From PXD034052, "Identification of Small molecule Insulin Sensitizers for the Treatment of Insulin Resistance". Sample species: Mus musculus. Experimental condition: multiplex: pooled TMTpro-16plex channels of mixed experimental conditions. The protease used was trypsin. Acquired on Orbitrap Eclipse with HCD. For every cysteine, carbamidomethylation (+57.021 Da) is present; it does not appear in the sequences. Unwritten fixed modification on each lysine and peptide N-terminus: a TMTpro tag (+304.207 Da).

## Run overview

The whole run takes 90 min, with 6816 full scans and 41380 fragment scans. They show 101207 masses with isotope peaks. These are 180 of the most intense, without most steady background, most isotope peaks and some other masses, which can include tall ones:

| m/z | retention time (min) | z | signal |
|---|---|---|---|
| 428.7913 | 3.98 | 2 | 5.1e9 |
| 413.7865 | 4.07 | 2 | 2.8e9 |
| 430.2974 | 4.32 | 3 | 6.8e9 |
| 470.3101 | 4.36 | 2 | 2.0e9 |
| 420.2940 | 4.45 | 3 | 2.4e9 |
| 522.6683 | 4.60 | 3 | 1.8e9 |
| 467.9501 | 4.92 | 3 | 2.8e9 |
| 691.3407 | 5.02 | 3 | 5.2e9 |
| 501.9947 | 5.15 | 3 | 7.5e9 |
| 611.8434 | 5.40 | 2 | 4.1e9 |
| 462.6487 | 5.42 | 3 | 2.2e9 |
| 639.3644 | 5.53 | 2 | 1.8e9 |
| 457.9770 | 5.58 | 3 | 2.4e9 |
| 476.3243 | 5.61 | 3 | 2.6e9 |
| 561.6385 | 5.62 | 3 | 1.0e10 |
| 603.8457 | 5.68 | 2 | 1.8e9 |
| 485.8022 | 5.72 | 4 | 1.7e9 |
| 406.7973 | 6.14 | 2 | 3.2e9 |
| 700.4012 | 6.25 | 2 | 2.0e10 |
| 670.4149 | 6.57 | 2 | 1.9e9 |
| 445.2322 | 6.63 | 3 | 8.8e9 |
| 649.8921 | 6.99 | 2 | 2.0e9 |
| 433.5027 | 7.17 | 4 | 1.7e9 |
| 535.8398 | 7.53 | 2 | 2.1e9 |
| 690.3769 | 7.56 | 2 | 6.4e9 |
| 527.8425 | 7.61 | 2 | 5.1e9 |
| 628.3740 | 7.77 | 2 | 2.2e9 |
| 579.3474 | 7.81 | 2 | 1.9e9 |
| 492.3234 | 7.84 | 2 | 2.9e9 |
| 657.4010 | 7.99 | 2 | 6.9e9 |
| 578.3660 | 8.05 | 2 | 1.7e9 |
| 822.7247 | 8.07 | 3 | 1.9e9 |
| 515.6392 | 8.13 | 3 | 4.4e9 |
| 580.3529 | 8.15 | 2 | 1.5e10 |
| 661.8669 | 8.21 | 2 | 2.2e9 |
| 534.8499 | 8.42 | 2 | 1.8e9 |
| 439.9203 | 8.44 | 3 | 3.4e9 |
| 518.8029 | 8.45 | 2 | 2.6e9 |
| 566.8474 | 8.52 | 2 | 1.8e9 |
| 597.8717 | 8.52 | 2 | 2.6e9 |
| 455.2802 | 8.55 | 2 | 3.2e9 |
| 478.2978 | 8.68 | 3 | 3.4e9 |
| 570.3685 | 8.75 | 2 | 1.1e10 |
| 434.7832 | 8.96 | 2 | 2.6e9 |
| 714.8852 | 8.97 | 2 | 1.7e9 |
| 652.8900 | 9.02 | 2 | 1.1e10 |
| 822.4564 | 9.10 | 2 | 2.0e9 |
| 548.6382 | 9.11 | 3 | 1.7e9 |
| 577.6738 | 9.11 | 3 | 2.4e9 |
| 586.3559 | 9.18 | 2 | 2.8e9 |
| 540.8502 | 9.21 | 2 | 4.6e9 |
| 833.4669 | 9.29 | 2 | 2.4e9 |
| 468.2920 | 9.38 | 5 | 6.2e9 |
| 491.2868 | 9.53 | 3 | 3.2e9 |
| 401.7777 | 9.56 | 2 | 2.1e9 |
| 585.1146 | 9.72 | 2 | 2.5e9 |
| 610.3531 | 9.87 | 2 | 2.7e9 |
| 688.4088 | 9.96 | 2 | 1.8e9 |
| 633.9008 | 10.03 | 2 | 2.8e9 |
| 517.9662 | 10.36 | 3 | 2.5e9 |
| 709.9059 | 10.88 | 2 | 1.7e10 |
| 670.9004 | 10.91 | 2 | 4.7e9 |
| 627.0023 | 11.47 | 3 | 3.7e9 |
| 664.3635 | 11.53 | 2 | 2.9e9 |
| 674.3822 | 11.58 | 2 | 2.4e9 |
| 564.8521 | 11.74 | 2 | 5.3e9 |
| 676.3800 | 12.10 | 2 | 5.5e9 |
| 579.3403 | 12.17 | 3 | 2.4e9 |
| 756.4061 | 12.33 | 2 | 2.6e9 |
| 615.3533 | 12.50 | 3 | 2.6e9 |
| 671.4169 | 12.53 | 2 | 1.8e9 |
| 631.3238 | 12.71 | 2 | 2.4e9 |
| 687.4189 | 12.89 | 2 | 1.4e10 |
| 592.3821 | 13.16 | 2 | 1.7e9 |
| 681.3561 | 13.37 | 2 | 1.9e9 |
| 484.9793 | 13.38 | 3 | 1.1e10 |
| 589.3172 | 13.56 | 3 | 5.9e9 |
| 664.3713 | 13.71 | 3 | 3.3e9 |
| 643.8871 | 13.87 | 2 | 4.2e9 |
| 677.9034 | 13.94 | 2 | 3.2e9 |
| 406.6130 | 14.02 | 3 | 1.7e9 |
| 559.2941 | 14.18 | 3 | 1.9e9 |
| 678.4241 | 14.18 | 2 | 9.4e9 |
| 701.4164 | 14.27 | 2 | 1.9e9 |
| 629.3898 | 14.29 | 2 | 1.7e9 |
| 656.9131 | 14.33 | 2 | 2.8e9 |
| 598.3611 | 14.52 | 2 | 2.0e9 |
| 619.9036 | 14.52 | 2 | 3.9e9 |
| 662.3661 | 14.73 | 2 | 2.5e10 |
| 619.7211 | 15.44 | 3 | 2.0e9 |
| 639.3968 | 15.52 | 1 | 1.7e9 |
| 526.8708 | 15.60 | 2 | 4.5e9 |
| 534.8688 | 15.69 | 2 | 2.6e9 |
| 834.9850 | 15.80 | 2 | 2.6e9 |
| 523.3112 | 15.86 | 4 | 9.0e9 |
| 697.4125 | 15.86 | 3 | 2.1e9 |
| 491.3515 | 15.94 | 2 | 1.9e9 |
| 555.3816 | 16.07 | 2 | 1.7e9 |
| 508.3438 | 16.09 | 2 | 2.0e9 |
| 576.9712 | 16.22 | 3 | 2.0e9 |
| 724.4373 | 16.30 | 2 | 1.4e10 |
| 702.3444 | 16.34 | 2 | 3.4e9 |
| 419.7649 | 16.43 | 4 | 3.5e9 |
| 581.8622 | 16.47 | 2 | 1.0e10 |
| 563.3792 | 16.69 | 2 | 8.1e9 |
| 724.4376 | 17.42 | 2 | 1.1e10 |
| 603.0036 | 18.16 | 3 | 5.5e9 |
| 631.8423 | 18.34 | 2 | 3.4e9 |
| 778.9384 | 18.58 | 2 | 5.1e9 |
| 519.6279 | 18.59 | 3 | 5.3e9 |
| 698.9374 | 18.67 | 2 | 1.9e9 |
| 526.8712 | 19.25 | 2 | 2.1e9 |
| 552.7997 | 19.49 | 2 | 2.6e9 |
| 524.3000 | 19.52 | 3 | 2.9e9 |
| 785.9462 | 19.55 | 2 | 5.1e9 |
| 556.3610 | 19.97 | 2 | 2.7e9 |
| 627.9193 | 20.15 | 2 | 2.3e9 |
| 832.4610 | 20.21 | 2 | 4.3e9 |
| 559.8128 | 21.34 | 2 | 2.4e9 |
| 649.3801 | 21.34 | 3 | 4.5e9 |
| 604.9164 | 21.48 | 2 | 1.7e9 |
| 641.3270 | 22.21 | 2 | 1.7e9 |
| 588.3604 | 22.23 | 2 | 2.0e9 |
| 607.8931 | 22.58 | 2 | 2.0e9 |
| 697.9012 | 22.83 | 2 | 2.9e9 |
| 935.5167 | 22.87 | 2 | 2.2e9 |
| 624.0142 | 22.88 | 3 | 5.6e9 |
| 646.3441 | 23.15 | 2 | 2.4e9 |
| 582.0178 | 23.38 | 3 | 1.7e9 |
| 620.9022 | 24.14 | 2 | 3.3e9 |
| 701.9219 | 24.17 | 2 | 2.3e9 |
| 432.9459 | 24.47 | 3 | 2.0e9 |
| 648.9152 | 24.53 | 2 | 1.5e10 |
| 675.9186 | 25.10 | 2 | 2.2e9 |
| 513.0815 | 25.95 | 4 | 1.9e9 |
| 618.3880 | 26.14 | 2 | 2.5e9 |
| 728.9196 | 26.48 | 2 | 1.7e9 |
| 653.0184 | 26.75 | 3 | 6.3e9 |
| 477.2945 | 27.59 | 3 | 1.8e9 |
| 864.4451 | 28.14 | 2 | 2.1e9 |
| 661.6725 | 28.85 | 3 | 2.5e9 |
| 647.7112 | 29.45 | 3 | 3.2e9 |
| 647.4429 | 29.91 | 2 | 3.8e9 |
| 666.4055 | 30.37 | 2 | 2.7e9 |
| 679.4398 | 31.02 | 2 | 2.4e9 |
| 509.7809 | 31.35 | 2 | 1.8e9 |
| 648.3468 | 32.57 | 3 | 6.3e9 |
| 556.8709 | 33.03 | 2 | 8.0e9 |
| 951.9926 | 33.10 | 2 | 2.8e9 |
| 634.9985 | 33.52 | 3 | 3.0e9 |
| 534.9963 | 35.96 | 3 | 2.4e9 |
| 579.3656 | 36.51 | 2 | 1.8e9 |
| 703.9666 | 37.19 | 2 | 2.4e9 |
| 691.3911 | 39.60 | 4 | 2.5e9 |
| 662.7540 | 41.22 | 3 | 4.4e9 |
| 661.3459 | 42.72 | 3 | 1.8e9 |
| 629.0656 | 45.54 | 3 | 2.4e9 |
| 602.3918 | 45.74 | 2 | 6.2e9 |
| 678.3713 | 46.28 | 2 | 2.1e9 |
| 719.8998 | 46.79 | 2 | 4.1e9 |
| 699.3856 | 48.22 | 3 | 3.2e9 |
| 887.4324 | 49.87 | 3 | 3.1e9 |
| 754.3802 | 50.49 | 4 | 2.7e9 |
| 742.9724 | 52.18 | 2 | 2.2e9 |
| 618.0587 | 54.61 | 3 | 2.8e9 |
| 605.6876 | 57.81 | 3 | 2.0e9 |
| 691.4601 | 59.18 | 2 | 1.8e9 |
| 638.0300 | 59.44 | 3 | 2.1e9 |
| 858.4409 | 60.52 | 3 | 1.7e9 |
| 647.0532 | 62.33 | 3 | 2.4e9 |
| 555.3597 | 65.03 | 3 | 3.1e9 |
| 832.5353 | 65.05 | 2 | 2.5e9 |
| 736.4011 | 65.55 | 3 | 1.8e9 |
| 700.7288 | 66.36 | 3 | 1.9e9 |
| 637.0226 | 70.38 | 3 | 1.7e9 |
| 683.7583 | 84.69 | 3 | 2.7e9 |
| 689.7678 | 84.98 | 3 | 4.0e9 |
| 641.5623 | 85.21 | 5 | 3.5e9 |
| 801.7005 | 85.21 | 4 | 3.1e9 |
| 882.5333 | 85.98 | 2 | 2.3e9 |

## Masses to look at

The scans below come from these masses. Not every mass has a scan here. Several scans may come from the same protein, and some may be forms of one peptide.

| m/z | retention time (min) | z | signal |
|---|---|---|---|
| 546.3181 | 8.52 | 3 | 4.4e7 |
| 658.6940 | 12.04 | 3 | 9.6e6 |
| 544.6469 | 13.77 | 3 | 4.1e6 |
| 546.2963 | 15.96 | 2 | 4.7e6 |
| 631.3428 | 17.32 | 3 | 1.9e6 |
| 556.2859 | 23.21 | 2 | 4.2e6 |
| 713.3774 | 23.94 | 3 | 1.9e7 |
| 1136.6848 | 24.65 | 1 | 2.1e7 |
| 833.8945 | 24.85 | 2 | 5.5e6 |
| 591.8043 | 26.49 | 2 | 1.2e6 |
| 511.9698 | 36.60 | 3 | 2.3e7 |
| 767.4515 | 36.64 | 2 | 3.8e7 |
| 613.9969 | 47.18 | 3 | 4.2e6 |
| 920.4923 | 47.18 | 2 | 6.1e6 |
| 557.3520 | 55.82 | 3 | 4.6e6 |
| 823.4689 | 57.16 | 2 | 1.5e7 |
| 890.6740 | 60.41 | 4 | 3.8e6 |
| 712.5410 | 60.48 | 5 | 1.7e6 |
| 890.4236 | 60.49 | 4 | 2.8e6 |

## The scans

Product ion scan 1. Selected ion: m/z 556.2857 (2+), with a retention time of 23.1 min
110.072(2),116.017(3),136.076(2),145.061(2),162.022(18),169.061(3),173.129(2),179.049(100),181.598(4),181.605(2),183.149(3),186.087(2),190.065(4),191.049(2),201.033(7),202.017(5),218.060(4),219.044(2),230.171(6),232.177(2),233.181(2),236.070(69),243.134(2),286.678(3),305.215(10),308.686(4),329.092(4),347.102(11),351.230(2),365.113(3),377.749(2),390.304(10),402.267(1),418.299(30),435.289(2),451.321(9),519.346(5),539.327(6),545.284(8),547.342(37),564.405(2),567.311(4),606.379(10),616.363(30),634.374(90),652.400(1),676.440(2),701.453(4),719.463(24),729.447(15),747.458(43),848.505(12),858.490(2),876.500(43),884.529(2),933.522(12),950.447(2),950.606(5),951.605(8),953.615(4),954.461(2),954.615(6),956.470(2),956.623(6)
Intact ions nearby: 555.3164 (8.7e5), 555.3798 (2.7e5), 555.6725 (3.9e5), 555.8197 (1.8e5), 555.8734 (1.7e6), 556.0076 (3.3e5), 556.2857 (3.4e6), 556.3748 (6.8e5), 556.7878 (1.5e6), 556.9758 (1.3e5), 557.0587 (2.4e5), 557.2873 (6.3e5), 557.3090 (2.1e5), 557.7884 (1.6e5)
Peptide: LESLEGC
Reliability: 0.99
Also possible: n/a
Source protein: Serine/threonine-protein phosphatase 4 regulatory subunit 1 (Ppp4r1, Q8K2V1)
Fragment assignments: y1 179.049; b3 634.374; y2 236.070; b5 876.500; b4 747.458; b2 547.342; b1 418.299; b3-H2O 616.363; a4 719.463; b4-H2O 729.447; b6 933.522; a5 848.505; y3-H2O 347.102; whole tag 305.215; a1 390.304; a3 606.379; a2 519.346; y2-H2O 218.060; y3 365.113; b5-H2O 858.490; internal-LE 243.134

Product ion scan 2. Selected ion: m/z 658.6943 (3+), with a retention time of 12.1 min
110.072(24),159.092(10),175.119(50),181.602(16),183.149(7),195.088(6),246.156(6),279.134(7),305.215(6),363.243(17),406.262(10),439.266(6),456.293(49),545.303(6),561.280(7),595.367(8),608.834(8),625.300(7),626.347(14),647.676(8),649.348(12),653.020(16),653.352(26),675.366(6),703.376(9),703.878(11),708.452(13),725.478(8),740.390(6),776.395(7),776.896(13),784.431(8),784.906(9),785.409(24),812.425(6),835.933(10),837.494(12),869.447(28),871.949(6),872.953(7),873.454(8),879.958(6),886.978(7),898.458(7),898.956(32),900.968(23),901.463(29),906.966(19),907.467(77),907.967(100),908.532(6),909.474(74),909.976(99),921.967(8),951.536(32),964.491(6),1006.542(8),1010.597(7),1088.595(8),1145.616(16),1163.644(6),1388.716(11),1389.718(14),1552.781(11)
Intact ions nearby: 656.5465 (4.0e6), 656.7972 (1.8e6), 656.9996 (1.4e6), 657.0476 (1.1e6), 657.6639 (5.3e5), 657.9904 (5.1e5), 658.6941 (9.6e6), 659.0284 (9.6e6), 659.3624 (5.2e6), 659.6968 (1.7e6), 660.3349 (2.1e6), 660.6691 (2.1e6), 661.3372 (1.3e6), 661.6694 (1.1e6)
Peptide: TYGWGHNELRPIAR
Reliability: 0.99
Also possible: n/a
Source protein: Mannosyl-oligosaccharide 1,2-alpha-mannosidase IB (Man1a2, P39098)
Fragment assignments: y1 175.119; y4 456.293; y8-NH3 951.536; b5 869.447; precursor-NH3^3 iso1 653.352; imm H 110.072; y6^2 363.243; y10-NH3 1145.616; precursor-NH3^3 653.020; b3 626.347; y12-NH3 iso1 1389.718; y6-NH3 708.452; y13-NH3^2 iso1 776.896; y7-NH3 837.494; y12^2 iso1 703.878; y12-NH3 1388.716; b1 406.262; imm W 159.092; y12^2 703.376; y13^2 784.906; y9-NH3 1088.595; y6 725.478; y5-NH3 595.367; a4 784.431; y13-NH3^2 776.395; b8^2 625.300; y4-NH3 439.266; b4 812.425; y2 246.156; whole tag 305.215

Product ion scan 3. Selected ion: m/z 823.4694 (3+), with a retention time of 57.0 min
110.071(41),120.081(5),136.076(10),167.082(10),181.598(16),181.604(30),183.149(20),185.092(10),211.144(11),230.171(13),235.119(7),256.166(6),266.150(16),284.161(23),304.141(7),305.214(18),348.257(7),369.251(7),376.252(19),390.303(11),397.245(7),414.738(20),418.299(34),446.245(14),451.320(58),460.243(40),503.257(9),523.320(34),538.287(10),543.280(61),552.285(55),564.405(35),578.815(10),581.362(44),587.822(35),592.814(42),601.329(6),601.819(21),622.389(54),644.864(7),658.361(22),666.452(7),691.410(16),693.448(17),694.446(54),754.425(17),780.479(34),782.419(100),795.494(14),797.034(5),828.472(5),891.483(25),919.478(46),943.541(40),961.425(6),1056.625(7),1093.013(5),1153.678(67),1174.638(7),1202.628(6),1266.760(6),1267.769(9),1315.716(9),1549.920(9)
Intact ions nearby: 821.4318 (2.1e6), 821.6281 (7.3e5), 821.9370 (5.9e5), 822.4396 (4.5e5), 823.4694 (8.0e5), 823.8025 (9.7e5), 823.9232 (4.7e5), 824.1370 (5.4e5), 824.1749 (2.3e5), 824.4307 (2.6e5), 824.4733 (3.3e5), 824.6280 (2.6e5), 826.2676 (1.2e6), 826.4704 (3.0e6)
Peptide: AFVCHPSVLPIYSELK
Reliability: 0.99
Also possible: n/a
Source protein: Sodium-coupled neutral amino acid symporter 1 (Slc38a1, Q8K2P7)
Fragment assignments: b4 782.419; y7 1153.678; b7-H2O^2 543.280; y1 451.320; b7^2 552.285; b3 622.389; b5 919.478; b8-H2O^2 592.814; imm H 110.071; b5^2 460.243; y5 943.541; y2 564.405; b2 523.320; y4 780.479; a5 891.483; internal-PSV 284.161; b9^2 658.361; b8^2 601.819; internal-LP-CO 183.149; b1 376.252; whole tag 305.214; y3 693.448; b11-H2O^2 754.425; internal-PSV-H2O 266.150; internal-LP 211.144; imm Y 136.076; internal-PS-H2O 167.082; internal-PS 185.092; b9 1315.716; y11 1549.920; y8 iso1 1267.769; y6 1056.625; internal-HP 235.119; a1 348.257; a8 1174.638; internal-PSVL 397.245; b8 1202.628; y8 1266.760; imm F 120.081

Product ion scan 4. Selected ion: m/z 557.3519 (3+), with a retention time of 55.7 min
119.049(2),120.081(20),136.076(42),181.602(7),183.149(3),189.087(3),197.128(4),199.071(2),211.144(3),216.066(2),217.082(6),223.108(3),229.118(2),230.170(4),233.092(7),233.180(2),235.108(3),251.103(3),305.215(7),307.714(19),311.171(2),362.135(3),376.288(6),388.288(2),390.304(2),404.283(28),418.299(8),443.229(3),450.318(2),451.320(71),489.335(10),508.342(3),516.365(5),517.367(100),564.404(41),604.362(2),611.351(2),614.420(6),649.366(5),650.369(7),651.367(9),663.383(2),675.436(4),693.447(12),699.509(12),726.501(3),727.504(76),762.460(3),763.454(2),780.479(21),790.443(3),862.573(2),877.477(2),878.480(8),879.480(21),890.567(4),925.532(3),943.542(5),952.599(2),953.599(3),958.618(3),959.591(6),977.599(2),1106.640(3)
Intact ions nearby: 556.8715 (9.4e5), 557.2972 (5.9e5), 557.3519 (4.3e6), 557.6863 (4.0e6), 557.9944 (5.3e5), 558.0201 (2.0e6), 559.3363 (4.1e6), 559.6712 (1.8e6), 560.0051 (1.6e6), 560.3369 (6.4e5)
Compared with scan 3, the neutral mass is about 798.35 Da lighter. Recurring here: that scan's y1, y2, y3, y4 and y5. Shifted by that mass: scan 3's b8 to 404.283 (b1 here), b9 to 517.367 (b2 here).
Peptide: VLPIYSELK
Reliability: 0.99
Also possible: n/a
Source protein: Sodium-coupled neutral amino acid symporter 1 (Slc38a1, Q8K2P7) (or a close relative)
Fragment assignments: b2 517.367; b4 727.504; y1 451.320; imm Y 136.076; y2 564.404; b1 404.283; y4 780.479; a4 699.509; y3 693.447; internal-YS-H2O 233.092; whole tag 305.215; a1 376.288; b3 614.420; internal-SE 217.082; b6-H2O 959.591; y5 943.542; y3-H2O 675.436; b5 890.567; internal-SE-CO 189.087; internal-LP-CO 183.149; b7 1106.640; internal-YS 251.103; internal-YS-CO 223.108; internal-LP 211.144; y5-H2O 925.532; a5 862.573; internal-SE-H2O 199.071; y4-NH3 763.454; b6 977.599

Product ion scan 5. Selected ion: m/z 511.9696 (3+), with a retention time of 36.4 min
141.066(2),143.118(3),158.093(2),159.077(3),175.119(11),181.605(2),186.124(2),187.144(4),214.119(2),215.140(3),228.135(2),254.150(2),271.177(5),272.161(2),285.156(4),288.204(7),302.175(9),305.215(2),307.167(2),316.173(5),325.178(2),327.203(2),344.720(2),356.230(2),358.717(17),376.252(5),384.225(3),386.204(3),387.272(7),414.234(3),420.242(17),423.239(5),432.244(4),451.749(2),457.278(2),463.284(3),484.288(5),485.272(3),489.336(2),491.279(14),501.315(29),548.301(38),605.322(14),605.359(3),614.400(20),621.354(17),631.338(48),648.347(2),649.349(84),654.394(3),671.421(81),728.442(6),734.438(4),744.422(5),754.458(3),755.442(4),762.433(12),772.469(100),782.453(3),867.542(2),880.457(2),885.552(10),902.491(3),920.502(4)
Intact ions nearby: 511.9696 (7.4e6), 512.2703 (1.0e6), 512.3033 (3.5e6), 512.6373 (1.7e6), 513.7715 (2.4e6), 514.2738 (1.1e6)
Peptide: DAGTITGLNVLR
Reliability: 0.99
Also possible: n/a
Source protein: Heat shock-related 70 kDa protein 2 (Hspa2, P17156)
Fragment assignments: y7 772.469; b4 649.349; y6 671.421; b4-H2O 631.338; b3 548.301; y4 501.315; y5 614.400; b1 420.242; a4 621.354; b2 491.279; b5 762.433; y1 175.119; y8 885.552; y3 387.272; y2 288.204; y4-NH3 484.288; y2-NH3 271.177; b5-H2O 744.422; internal-GLN 285.156; b7 920.502; internal-TI-CO 187.144; a5 734.438; y7-NH3 755.442; y7-H2O 754.458; y6-NH3 654.394; internal-TGLN 386.204; internal-GLNV 384.225; b7-H2O 902.491; internal-GT 159.077; internal-TI 215.140; a2 463.284; internal-NV-CO 186.124; whole tag 305.215; internal-LN 228.135; y8-H2O 867.542; internal-GT-H2O 141.066; internal-LNV 327.203; internal-GTI-H2O 254.150; internal-GTI 272.161; internal-NV 214.119; y1-NH3 158.093

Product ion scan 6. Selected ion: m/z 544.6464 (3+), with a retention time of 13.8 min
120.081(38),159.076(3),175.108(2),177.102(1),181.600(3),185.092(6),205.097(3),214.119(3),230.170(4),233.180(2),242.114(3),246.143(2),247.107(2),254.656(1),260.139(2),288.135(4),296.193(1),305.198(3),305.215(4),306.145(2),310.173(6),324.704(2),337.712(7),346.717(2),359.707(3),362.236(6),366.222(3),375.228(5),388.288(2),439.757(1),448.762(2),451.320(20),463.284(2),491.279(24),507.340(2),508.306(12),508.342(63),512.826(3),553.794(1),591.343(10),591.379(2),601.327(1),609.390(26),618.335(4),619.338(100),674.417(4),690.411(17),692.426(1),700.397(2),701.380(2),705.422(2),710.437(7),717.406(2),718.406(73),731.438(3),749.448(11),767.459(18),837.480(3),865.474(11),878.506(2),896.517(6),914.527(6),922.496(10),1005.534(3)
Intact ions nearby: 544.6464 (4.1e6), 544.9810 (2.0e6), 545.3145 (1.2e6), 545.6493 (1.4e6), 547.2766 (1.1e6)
Peptide: GEQVFGTTGK
Reliability: 0.99
Also possible: n/a
Source protein: Sodium-coupled neutral amino acid symporter 1 (Slc38a1, Q8K2P7)
Fragment assignments: b3 619.338; b4 718.406; y2 508.342; imm F 120.081; y3 609.390; b2 491.279; y1 451.320; y5 767.459; a4 690.411; b5 865.474; y5-H2O 749.448; a3 591.343; b6 922.496; y4 710.437; b1 362.236; y6-H2O 896.517; y6 914.527; y5-H2O^2 375.228; internal-FGT-H2O 288.135; whole tag 305.215; internal-FG 205.097; internal-GT 159.076; b7-H2O 1005.534; a5 837.480; y3^2 305.198; y3-H2O 591.379; internal-FGT 306.145; b4-NH3 701.380; a2 463.284; y4-H2O^2 346.717; b4-H2O 700.397; y6-H2O^2 448.762; internal-FG-CO 177.102; y3-H2O^2 296.193; b3-H2O 601.327; y4-H2O 692.426

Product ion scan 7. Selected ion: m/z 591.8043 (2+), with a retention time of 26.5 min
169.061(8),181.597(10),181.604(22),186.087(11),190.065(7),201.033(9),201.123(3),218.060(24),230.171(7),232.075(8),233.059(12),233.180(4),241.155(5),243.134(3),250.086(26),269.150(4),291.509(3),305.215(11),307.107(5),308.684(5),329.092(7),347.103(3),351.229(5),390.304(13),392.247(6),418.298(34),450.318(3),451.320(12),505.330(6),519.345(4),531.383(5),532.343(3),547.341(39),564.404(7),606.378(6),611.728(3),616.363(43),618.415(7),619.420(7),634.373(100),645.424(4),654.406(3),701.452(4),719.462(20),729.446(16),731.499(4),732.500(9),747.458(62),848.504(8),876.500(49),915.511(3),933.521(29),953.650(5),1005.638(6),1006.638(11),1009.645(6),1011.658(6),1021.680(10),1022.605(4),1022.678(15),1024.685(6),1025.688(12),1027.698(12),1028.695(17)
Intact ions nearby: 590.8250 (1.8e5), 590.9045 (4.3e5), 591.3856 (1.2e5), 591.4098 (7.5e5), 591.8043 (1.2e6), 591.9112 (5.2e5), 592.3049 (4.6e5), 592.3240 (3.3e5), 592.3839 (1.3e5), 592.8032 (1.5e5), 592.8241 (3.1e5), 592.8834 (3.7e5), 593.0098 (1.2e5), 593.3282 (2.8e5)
Compared with scan 1, the neutral mass is about 71.04 Da heavier. Recurring here: that scan's b1, b2, b3, b4, b5 and b6. Shifted by that mass: that scan's y1 to 250.086 (y2 here), y2 to 307.107 (y3 here).
Peptide: LESLEGCA
Reliability: 0.99
Also possible: n/a
Source protein: Serine/threonine-protein phosphatase 4 regulatory subunit 1 (Ppp4r1, Q8K2V1)
Fragment assignments: b3 634.373; b4 747.458; b5 876.500; b3-H2O 616.363; b2 547.341; b1 418.298; b6 933.521; y2 250.086; internal-GC 218.060; a4 719.462; b4-H2O 729.446; a1 390.304; whole tag 305.215; a5 848.504; y2-H2O 232.075; internal-EGC-H2O 329.092; internal-GC-CO 190.065; a3 606.378; y3 307.107; a2 519.345; internal-LE 243.134; b6-H2O 915.511; internal-SL 201.123; internal-EGC 347.103

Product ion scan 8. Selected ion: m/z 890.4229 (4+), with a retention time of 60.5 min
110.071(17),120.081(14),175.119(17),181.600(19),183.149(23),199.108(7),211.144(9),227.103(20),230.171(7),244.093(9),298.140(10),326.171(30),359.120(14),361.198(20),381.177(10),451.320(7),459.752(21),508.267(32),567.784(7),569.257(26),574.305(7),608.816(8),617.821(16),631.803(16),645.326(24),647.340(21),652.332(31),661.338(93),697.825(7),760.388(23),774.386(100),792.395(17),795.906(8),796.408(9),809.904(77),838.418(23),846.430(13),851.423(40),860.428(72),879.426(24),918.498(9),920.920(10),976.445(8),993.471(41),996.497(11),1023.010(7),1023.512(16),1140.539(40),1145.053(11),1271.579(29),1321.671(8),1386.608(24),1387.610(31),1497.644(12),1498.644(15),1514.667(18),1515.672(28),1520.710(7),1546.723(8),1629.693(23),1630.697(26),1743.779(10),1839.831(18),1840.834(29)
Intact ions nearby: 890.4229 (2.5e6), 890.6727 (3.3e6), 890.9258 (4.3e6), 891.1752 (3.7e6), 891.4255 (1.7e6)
Peptide: SASRPDAGTSSPEATPLDQDMFNSFHFWR
Reliability: 0.99
Also possible: n/a
Source protein: Serine/threonine-protein phosphatase 4 regulatory subunit 1 (Ppp4r1, Q8K2V1)
Fragment assignments: b13^2 774.386; b11^2 661.338; b14^2 809.904; b15^2 860.428; y7 993.471; b15-H2O^2 851.423; y8 1140.539; y3 508.267; y10 iso1 1387.610; b11-H2O^2 652.332; internal-PLD 326.171; y9 1271.579; y14 iso1 1840.834; y11 iso1 1515.672; internal-PLDQD 569.257; y12 iso1 1630.697; y6 879.426; y10 1386.608; y4 645.326; y12 1629.693; internal-PL-CO 183.149; b6^2 459.752; internal-PE 227.103; y2 361.198; y11 1514.667; y14 1839.831; y5 792.395; imm H 110.071; y1 175.119; b10^2 617.821; b18^2 iso1 1023.512; y11-NH3 iso1 1498.644; imm F 120.081; internal-DQD 359.120; y11-NH3 1497.644; internal-PEA 298.140; b6 918.498; internal-DQ 244.093; internal-PL 211.144; b11 1321.671; b10-H2O^2 608.816; y7-NH3 976.445; internal-TP 199.108; b18^2 1023.010; b9^2 574.305

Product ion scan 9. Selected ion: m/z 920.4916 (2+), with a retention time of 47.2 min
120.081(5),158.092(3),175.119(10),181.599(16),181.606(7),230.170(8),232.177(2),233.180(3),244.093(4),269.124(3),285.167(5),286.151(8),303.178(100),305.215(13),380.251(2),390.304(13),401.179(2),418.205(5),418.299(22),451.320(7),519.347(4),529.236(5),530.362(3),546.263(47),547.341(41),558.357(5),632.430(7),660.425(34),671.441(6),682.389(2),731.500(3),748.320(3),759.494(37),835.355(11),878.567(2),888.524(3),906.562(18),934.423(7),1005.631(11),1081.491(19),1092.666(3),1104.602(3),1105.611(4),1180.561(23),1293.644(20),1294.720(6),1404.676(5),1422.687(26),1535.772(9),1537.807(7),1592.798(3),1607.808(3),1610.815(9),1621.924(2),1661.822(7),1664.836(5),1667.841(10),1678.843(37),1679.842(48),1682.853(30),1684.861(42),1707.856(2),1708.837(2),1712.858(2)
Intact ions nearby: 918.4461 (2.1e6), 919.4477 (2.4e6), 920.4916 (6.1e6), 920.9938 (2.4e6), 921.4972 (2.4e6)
Peptide: LEIVFVSSDQDQR
Reliability: 0.99
Also possible: n/a
Source protein: Nucleoredoxin (Nxn, P97346)
Fragment assignments: y2 303.178; y4 546.263; b2 547.341; b4 759.494; b3 660.425; y12 1422.687; y10 1180.561; b1 418.299; y11 1293.644; y9 1081.491; b5 906.562; a1 390.304; whole tag 305.215; y7 835.355; b6 1005.631; y1 175.119; y2-NH3 286.151; y8 934.423; a3 632.430; b11 1537.807; b9 1294.720; y4-NH3 529.236; y2-H2O 285.167; imm F 120.081; y12-H2O 1404.676; y3 418.205; a2 519.347; internal-DQ 244.093; b7 1092.666; y6 748.320; y1-NH3 158.092; a4 731.500; a5 878.567; y3-NH3 401.179

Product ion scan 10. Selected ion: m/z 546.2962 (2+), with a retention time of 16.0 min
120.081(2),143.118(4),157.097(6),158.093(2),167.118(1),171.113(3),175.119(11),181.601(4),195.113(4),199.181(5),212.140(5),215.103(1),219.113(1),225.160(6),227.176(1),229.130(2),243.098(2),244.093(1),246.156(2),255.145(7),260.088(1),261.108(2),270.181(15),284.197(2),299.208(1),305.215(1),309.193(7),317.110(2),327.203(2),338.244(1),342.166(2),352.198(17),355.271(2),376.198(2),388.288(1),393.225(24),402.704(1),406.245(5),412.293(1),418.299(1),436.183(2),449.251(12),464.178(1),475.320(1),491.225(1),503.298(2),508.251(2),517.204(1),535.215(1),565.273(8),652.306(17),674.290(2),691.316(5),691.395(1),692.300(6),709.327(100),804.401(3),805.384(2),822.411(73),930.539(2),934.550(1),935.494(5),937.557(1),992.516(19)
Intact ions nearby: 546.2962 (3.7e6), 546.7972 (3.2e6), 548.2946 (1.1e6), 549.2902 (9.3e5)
Peptide: no confident match

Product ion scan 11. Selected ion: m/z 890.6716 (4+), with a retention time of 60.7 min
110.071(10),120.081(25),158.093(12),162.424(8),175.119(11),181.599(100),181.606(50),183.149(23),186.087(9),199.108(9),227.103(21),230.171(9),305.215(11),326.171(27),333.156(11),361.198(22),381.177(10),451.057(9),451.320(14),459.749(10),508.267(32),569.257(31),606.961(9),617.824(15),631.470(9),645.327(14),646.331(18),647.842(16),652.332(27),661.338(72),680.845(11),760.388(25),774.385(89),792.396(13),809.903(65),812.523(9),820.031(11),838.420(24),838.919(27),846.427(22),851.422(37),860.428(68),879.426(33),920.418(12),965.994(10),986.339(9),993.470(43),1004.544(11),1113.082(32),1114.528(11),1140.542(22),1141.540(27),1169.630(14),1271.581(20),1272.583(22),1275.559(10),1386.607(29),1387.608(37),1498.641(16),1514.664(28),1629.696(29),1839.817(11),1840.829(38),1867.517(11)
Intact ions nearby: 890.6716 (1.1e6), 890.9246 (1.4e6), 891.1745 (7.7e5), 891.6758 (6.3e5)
Peptide: SASRPDAGTSSPEATPLDQDMFNSFHFWR isolated at M+1
Reliability: 0.99
Also possible: n/a
Source protein: Serine/threonine-protein phosphatase 4 regulatory subunit 1 (Ppp4r1, Q8K2V1)
Fragment assignments: b13^2 774.385; b11^2 661.338; b15^2 860.428; b14^2 809.903; y7 993.470; y14 iso1 1840.829; b15-H2O^2 851.422; y10 iso1 1387.608; y6 879.426; y3 508.267; internal-PLDQD 569.257; y10 1386.607; y12 1629.696; y11 1514.664; internal-PLD 326.171; b11-H2O^2 652.332; y8 iso1 1141.540; imm F 120.081; y9 iso1 1272.583; y8 1140.542; y2 361.198; internal-PE 227.103; y9 1271.581; y4 iso1 646.331; b10^2 617.824; y4 645.327; y5 792.396; y1-NH3 158.093; y14^2 920.418; whole tag 305.215; y1 175.119; y14 1839.817; imm H 110.071; b6^2 459.749; internal-TP 199.108

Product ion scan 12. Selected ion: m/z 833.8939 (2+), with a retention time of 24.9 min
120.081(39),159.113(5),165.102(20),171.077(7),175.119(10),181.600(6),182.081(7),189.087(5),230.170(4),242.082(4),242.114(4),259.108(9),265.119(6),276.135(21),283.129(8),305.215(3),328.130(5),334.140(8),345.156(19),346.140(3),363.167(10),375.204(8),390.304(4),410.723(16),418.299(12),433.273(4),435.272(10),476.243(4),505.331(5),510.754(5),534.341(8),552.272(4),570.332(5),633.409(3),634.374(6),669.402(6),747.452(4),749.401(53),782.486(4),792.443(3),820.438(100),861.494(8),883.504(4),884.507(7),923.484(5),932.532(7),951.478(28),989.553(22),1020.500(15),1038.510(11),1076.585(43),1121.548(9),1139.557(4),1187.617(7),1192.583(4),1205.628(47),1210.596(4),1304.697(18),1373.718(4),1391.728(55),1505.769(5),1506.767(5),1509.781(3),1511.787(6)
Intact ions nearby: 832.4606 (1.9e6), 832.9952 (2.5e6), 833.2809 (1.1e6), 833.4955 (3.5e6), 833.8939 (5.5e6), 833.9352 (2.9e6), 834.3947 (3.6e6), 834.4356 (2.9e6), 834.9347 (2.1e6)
Peptide: LSEDAMSTASSTY
Reliability: 0.99
Also possible: n/a
Source protein: Serine/threonine-protein phosphatase 4 regulatory subunit 1 (Ppp4r1, Q8K2V1)
Fragment assignments: b5 820.438; b4 749.401; b6 951.478; b7-H2O 1020.500; b1 418.299; b7 1038.510; b8-H2O 1121.548; y2 283.129; y1 182.081; b3 634.374; y2-H2O 265.119; b2 505.331; a6 923.484; b9 1210.596; a1 390.304; b9-H2O 1192.583; b8 1139.557; whole tag 305.215; a5 792.443

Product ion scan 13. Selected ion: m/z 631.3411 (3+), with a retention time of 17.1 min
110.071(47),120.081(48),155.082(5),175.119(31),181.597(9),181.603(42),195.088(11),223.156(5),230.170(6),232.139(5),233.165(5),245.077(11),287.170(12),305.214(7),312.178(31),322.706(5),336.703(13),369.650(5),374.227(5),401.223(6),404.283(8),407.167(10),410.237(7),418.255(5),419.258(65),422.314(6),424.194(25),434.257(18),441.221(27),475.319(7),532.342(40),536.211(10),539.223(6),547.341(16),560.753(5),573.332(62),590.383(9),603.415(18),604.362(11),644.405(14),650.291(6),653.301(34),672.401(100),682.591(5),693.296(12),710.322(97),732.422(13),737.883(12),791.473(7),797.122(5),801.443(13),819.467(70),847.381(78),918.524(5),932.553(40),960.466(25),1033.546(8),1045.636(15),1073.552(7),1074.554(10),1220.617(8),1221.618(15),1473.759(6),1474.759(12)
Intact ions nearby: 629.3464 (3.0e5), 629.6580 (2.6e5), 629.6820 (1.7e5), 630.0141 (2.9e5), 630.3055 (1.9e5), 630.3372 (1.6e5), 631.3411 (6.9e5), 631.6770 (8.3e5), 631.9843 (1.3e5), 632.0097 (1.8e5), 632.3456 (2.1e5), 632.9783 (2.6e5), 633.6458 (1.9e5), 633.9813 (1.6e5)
Peptide: NPGVFLIHGPDEHR
Reliability: 0.99
Also possible: n/a
Source protein: Mannosyl-oligosaccharide 1,2-alpha-mannosidase IB (Man1a2, P39098)
Fragment assignments: b4 672.401; y6 710.322; y7 847.381; b5 819.467; b1 419.258; b3 573.332; imm F 120.081; imm H 110.071; b6 932.553; y5 653.301; y1 175.119; y2 312.178; y3 441.221; y8 960.466; y7^2 424.194; b7 1045.636; a4 644.405; y6-NH3 693.296; internal-HG 195.088; internal-DE 245.077; internal-HGPD 407.167; y10 1220.617; a5 791.473; y9 1073.552; whole tag 305.214; y4-NH3 539.223; y13 1473.759; internal-PG 155.082

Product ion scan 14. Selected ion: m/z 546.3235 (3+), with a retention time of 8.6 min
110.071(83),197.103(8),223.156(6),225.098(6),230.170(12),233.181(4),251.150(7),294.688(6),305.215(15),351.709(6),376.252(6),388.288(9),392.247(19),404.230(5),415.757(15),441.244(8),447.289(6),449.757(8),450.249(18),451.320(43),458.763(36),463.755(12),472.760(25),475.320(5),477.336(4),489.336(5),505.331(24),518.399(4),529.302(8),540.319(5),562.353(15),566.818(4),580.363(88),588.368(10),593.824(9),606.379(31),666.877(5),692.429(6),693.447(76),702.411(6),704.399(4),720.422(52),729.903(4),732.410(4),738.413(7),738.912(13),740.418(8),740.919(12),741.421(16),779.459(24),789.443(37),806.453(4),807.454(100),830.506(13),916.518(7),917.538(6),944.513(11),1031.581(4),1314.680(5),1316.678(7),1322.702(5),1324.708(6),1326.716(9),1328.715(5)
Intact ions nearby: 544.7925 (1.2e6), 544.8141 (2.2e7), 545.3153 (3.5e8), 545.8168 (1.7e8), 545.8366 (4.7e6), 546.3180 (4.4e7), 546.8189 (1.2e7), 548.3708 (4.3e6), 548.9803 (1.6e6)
Peptide: SLTNSHLEK
Reliability: 0.99
Also possible: n/a
Source protein: Sodium-coupled neutral amino acid symporter 1 (Slc38a1, Q8K2P7)
Fragment assignments: b5 807.454; y2 580.363; imm H 110.071; y3 693.447; b4 720.422; y1 451.320; b5-H2O 789.443; b3 606.379; b6^2 472.760; a5 779.459; b2 505.331; b1 392.247; y2-H2O 562.353; whole tag 305.215; y4^2 415.757; y4 830.506; b6-H2O^2 463.755; b6 944.513; b3-H2O 588.368; b8^2 593.824; internal-SH-CO 197.103; b7^2 529.302; a6 916.518; internal-HL 251.150; a4 692.429; internal-SH 225.098; internal-HL-CO 223.156; b4-H2O 702.411; y5 917.538; precursor-H2O^3 540.319; a2 477.336; y7^2 566.818; y6 1031.581

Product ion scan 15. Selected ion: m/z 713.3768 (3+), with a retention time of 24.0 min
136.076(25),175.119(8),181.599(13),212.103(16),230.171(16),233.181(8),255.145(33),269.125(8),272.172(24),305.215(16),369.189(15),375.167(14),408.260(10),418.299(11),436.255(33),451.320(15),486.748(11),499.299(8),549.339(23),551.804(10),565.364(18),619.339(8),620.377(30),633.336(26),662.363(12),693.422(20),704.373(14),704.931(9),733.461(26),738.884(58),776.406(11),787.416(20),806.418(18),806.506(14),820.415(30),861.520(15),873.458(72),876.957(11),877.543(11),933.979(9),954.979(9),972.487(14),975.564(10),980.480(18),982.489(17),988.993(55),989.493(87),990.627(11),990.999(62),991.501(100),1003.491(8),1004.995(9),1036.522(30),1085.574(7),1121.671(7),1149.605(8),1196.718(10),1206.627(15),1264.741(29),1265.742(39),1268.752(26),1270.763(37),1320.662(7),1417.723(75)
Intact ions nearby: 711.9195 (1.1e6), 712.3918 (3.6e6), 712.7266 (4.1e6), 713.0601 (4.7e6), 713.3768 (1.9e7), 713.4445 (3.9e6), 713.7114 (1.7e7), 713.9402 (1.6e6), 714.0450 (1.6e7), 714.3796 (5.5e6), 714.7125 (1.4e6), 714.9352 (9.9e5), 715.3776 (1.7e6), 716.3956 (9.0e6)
Peptide: MERPNGLYPNYLNPR
Reliability: 0.99
Also possible: n/a
Source protein: Mannosyl-oligosaccharide 1,2-alpha-mannosidase IB (Man1a2, P39098)
Fragment assignments: y12 1417.723; y7 873.458; b10^2 738.884; y2-NH3 255.145; b1 436.255; y8 1036.522; b11^2 820.415; b8^2 633.336; imm Y 136.076; y2 272.172; y13^2 787.416; internal-PN 212.103; whole tag 305.215; y3-NH3 369.189; y10 1206.627; b3-NH3 704.373; internal-YPN 375.167; b6-NH3 972.487; y5 662.363; b12^2 876.957; b6-NH3^2 486.748; y6 776.406; b7^2 551.804; a1 408.260; b13^2 933.979; y4 499.299; internal-PNG 269.125; y9 1149.605; y1 175.119; b7-NH3 1085.574; y11 1320.662

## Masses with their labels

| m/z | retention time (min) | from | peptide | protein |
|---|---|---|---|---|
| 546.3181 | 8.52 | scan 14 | SLTNSHLEK | Slc38a1 |
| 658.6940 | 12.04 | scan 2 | TYGWGHNELRPIAR | Man1a2 |
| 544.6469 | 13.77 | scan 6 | GEQVFGTTGK | Slc38a1 |
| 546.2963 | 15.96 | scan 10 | unassigned | - |
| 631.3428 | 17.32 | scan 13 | NPGVFLIHGPDEHR | Man1a2 |
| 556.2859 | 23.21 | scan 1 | LESLEGC | Ppp4r1 |
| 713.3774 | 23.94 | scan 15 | MERPNGLYPNYLNPR | Man1a2 |
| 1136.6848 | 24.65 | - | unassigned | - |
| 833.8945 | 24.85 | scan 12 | LSEDAMSTASSTY | Ppp4r1 |
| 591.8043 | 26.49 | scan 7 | LESLEGCA | Ppp4r1 |
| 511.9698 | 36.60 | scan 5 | DAGTITGLNVLR | Hspa2 |
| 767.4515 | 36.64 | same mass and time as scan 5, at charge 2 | DAGTITGLNVLR | Hspa2 |
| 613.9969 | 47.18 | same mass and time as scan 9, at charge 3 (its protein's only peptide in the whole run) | LEIVFVSSDQDQR | Nxn (rests on one peptide) |
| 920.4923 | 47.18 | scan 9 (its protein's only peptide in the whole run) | LEIVFVSSDQDQR | Nxn (rests on one peptide) |
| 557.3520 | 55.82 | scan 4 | VLPIYSELK | Slc38a1 (or a close relative) |
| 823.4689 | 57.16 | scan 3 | AFVCHPSVLPIYSELK | Slc38a1 |
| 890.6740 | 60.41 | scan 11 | SASRPDAGTSSPEATPLDQDMFNSFHFWR isolated at M+1 | Ppp4r1 |
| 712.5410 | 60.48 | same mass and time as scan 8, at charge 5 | SASRPDAGTSSPEATPLDQDMFNSFHFWR | Ppp4r1 |
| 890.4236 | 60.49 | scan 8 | SASRPDAGTSSPEATPLDQDMFNSFHFWR | Ppp4r1 |

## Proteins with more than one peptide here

- Scans 1, 7, 8, 11 and 12: 4 peptides of Serine/threonine-protein phosphatase 4 regulatory subunit 1 (Ppp4r1, Q8K2V1). These scans cover residues 379-386, 433-461 and 939-951 of its 951 residues.
- Scans 2, 13 and 15: 3 peptides of Mannosyl-oligosaccharide 1,2-alpha-mannosidase IB (Man1a2, P39098). These scans cover residues 86-99, 197-210 and 369-383 of its 641 residues.
- Scans 3, 4, 6 and 14: 4 peptides of Sodium-coupled neutral amino acid symporter 1 (Slc38a1, Q8K2P7). These scans cover residues 52-60, 138-147 and 283-298 of its 485 residues. 1 of the peptides could also come from a close relative.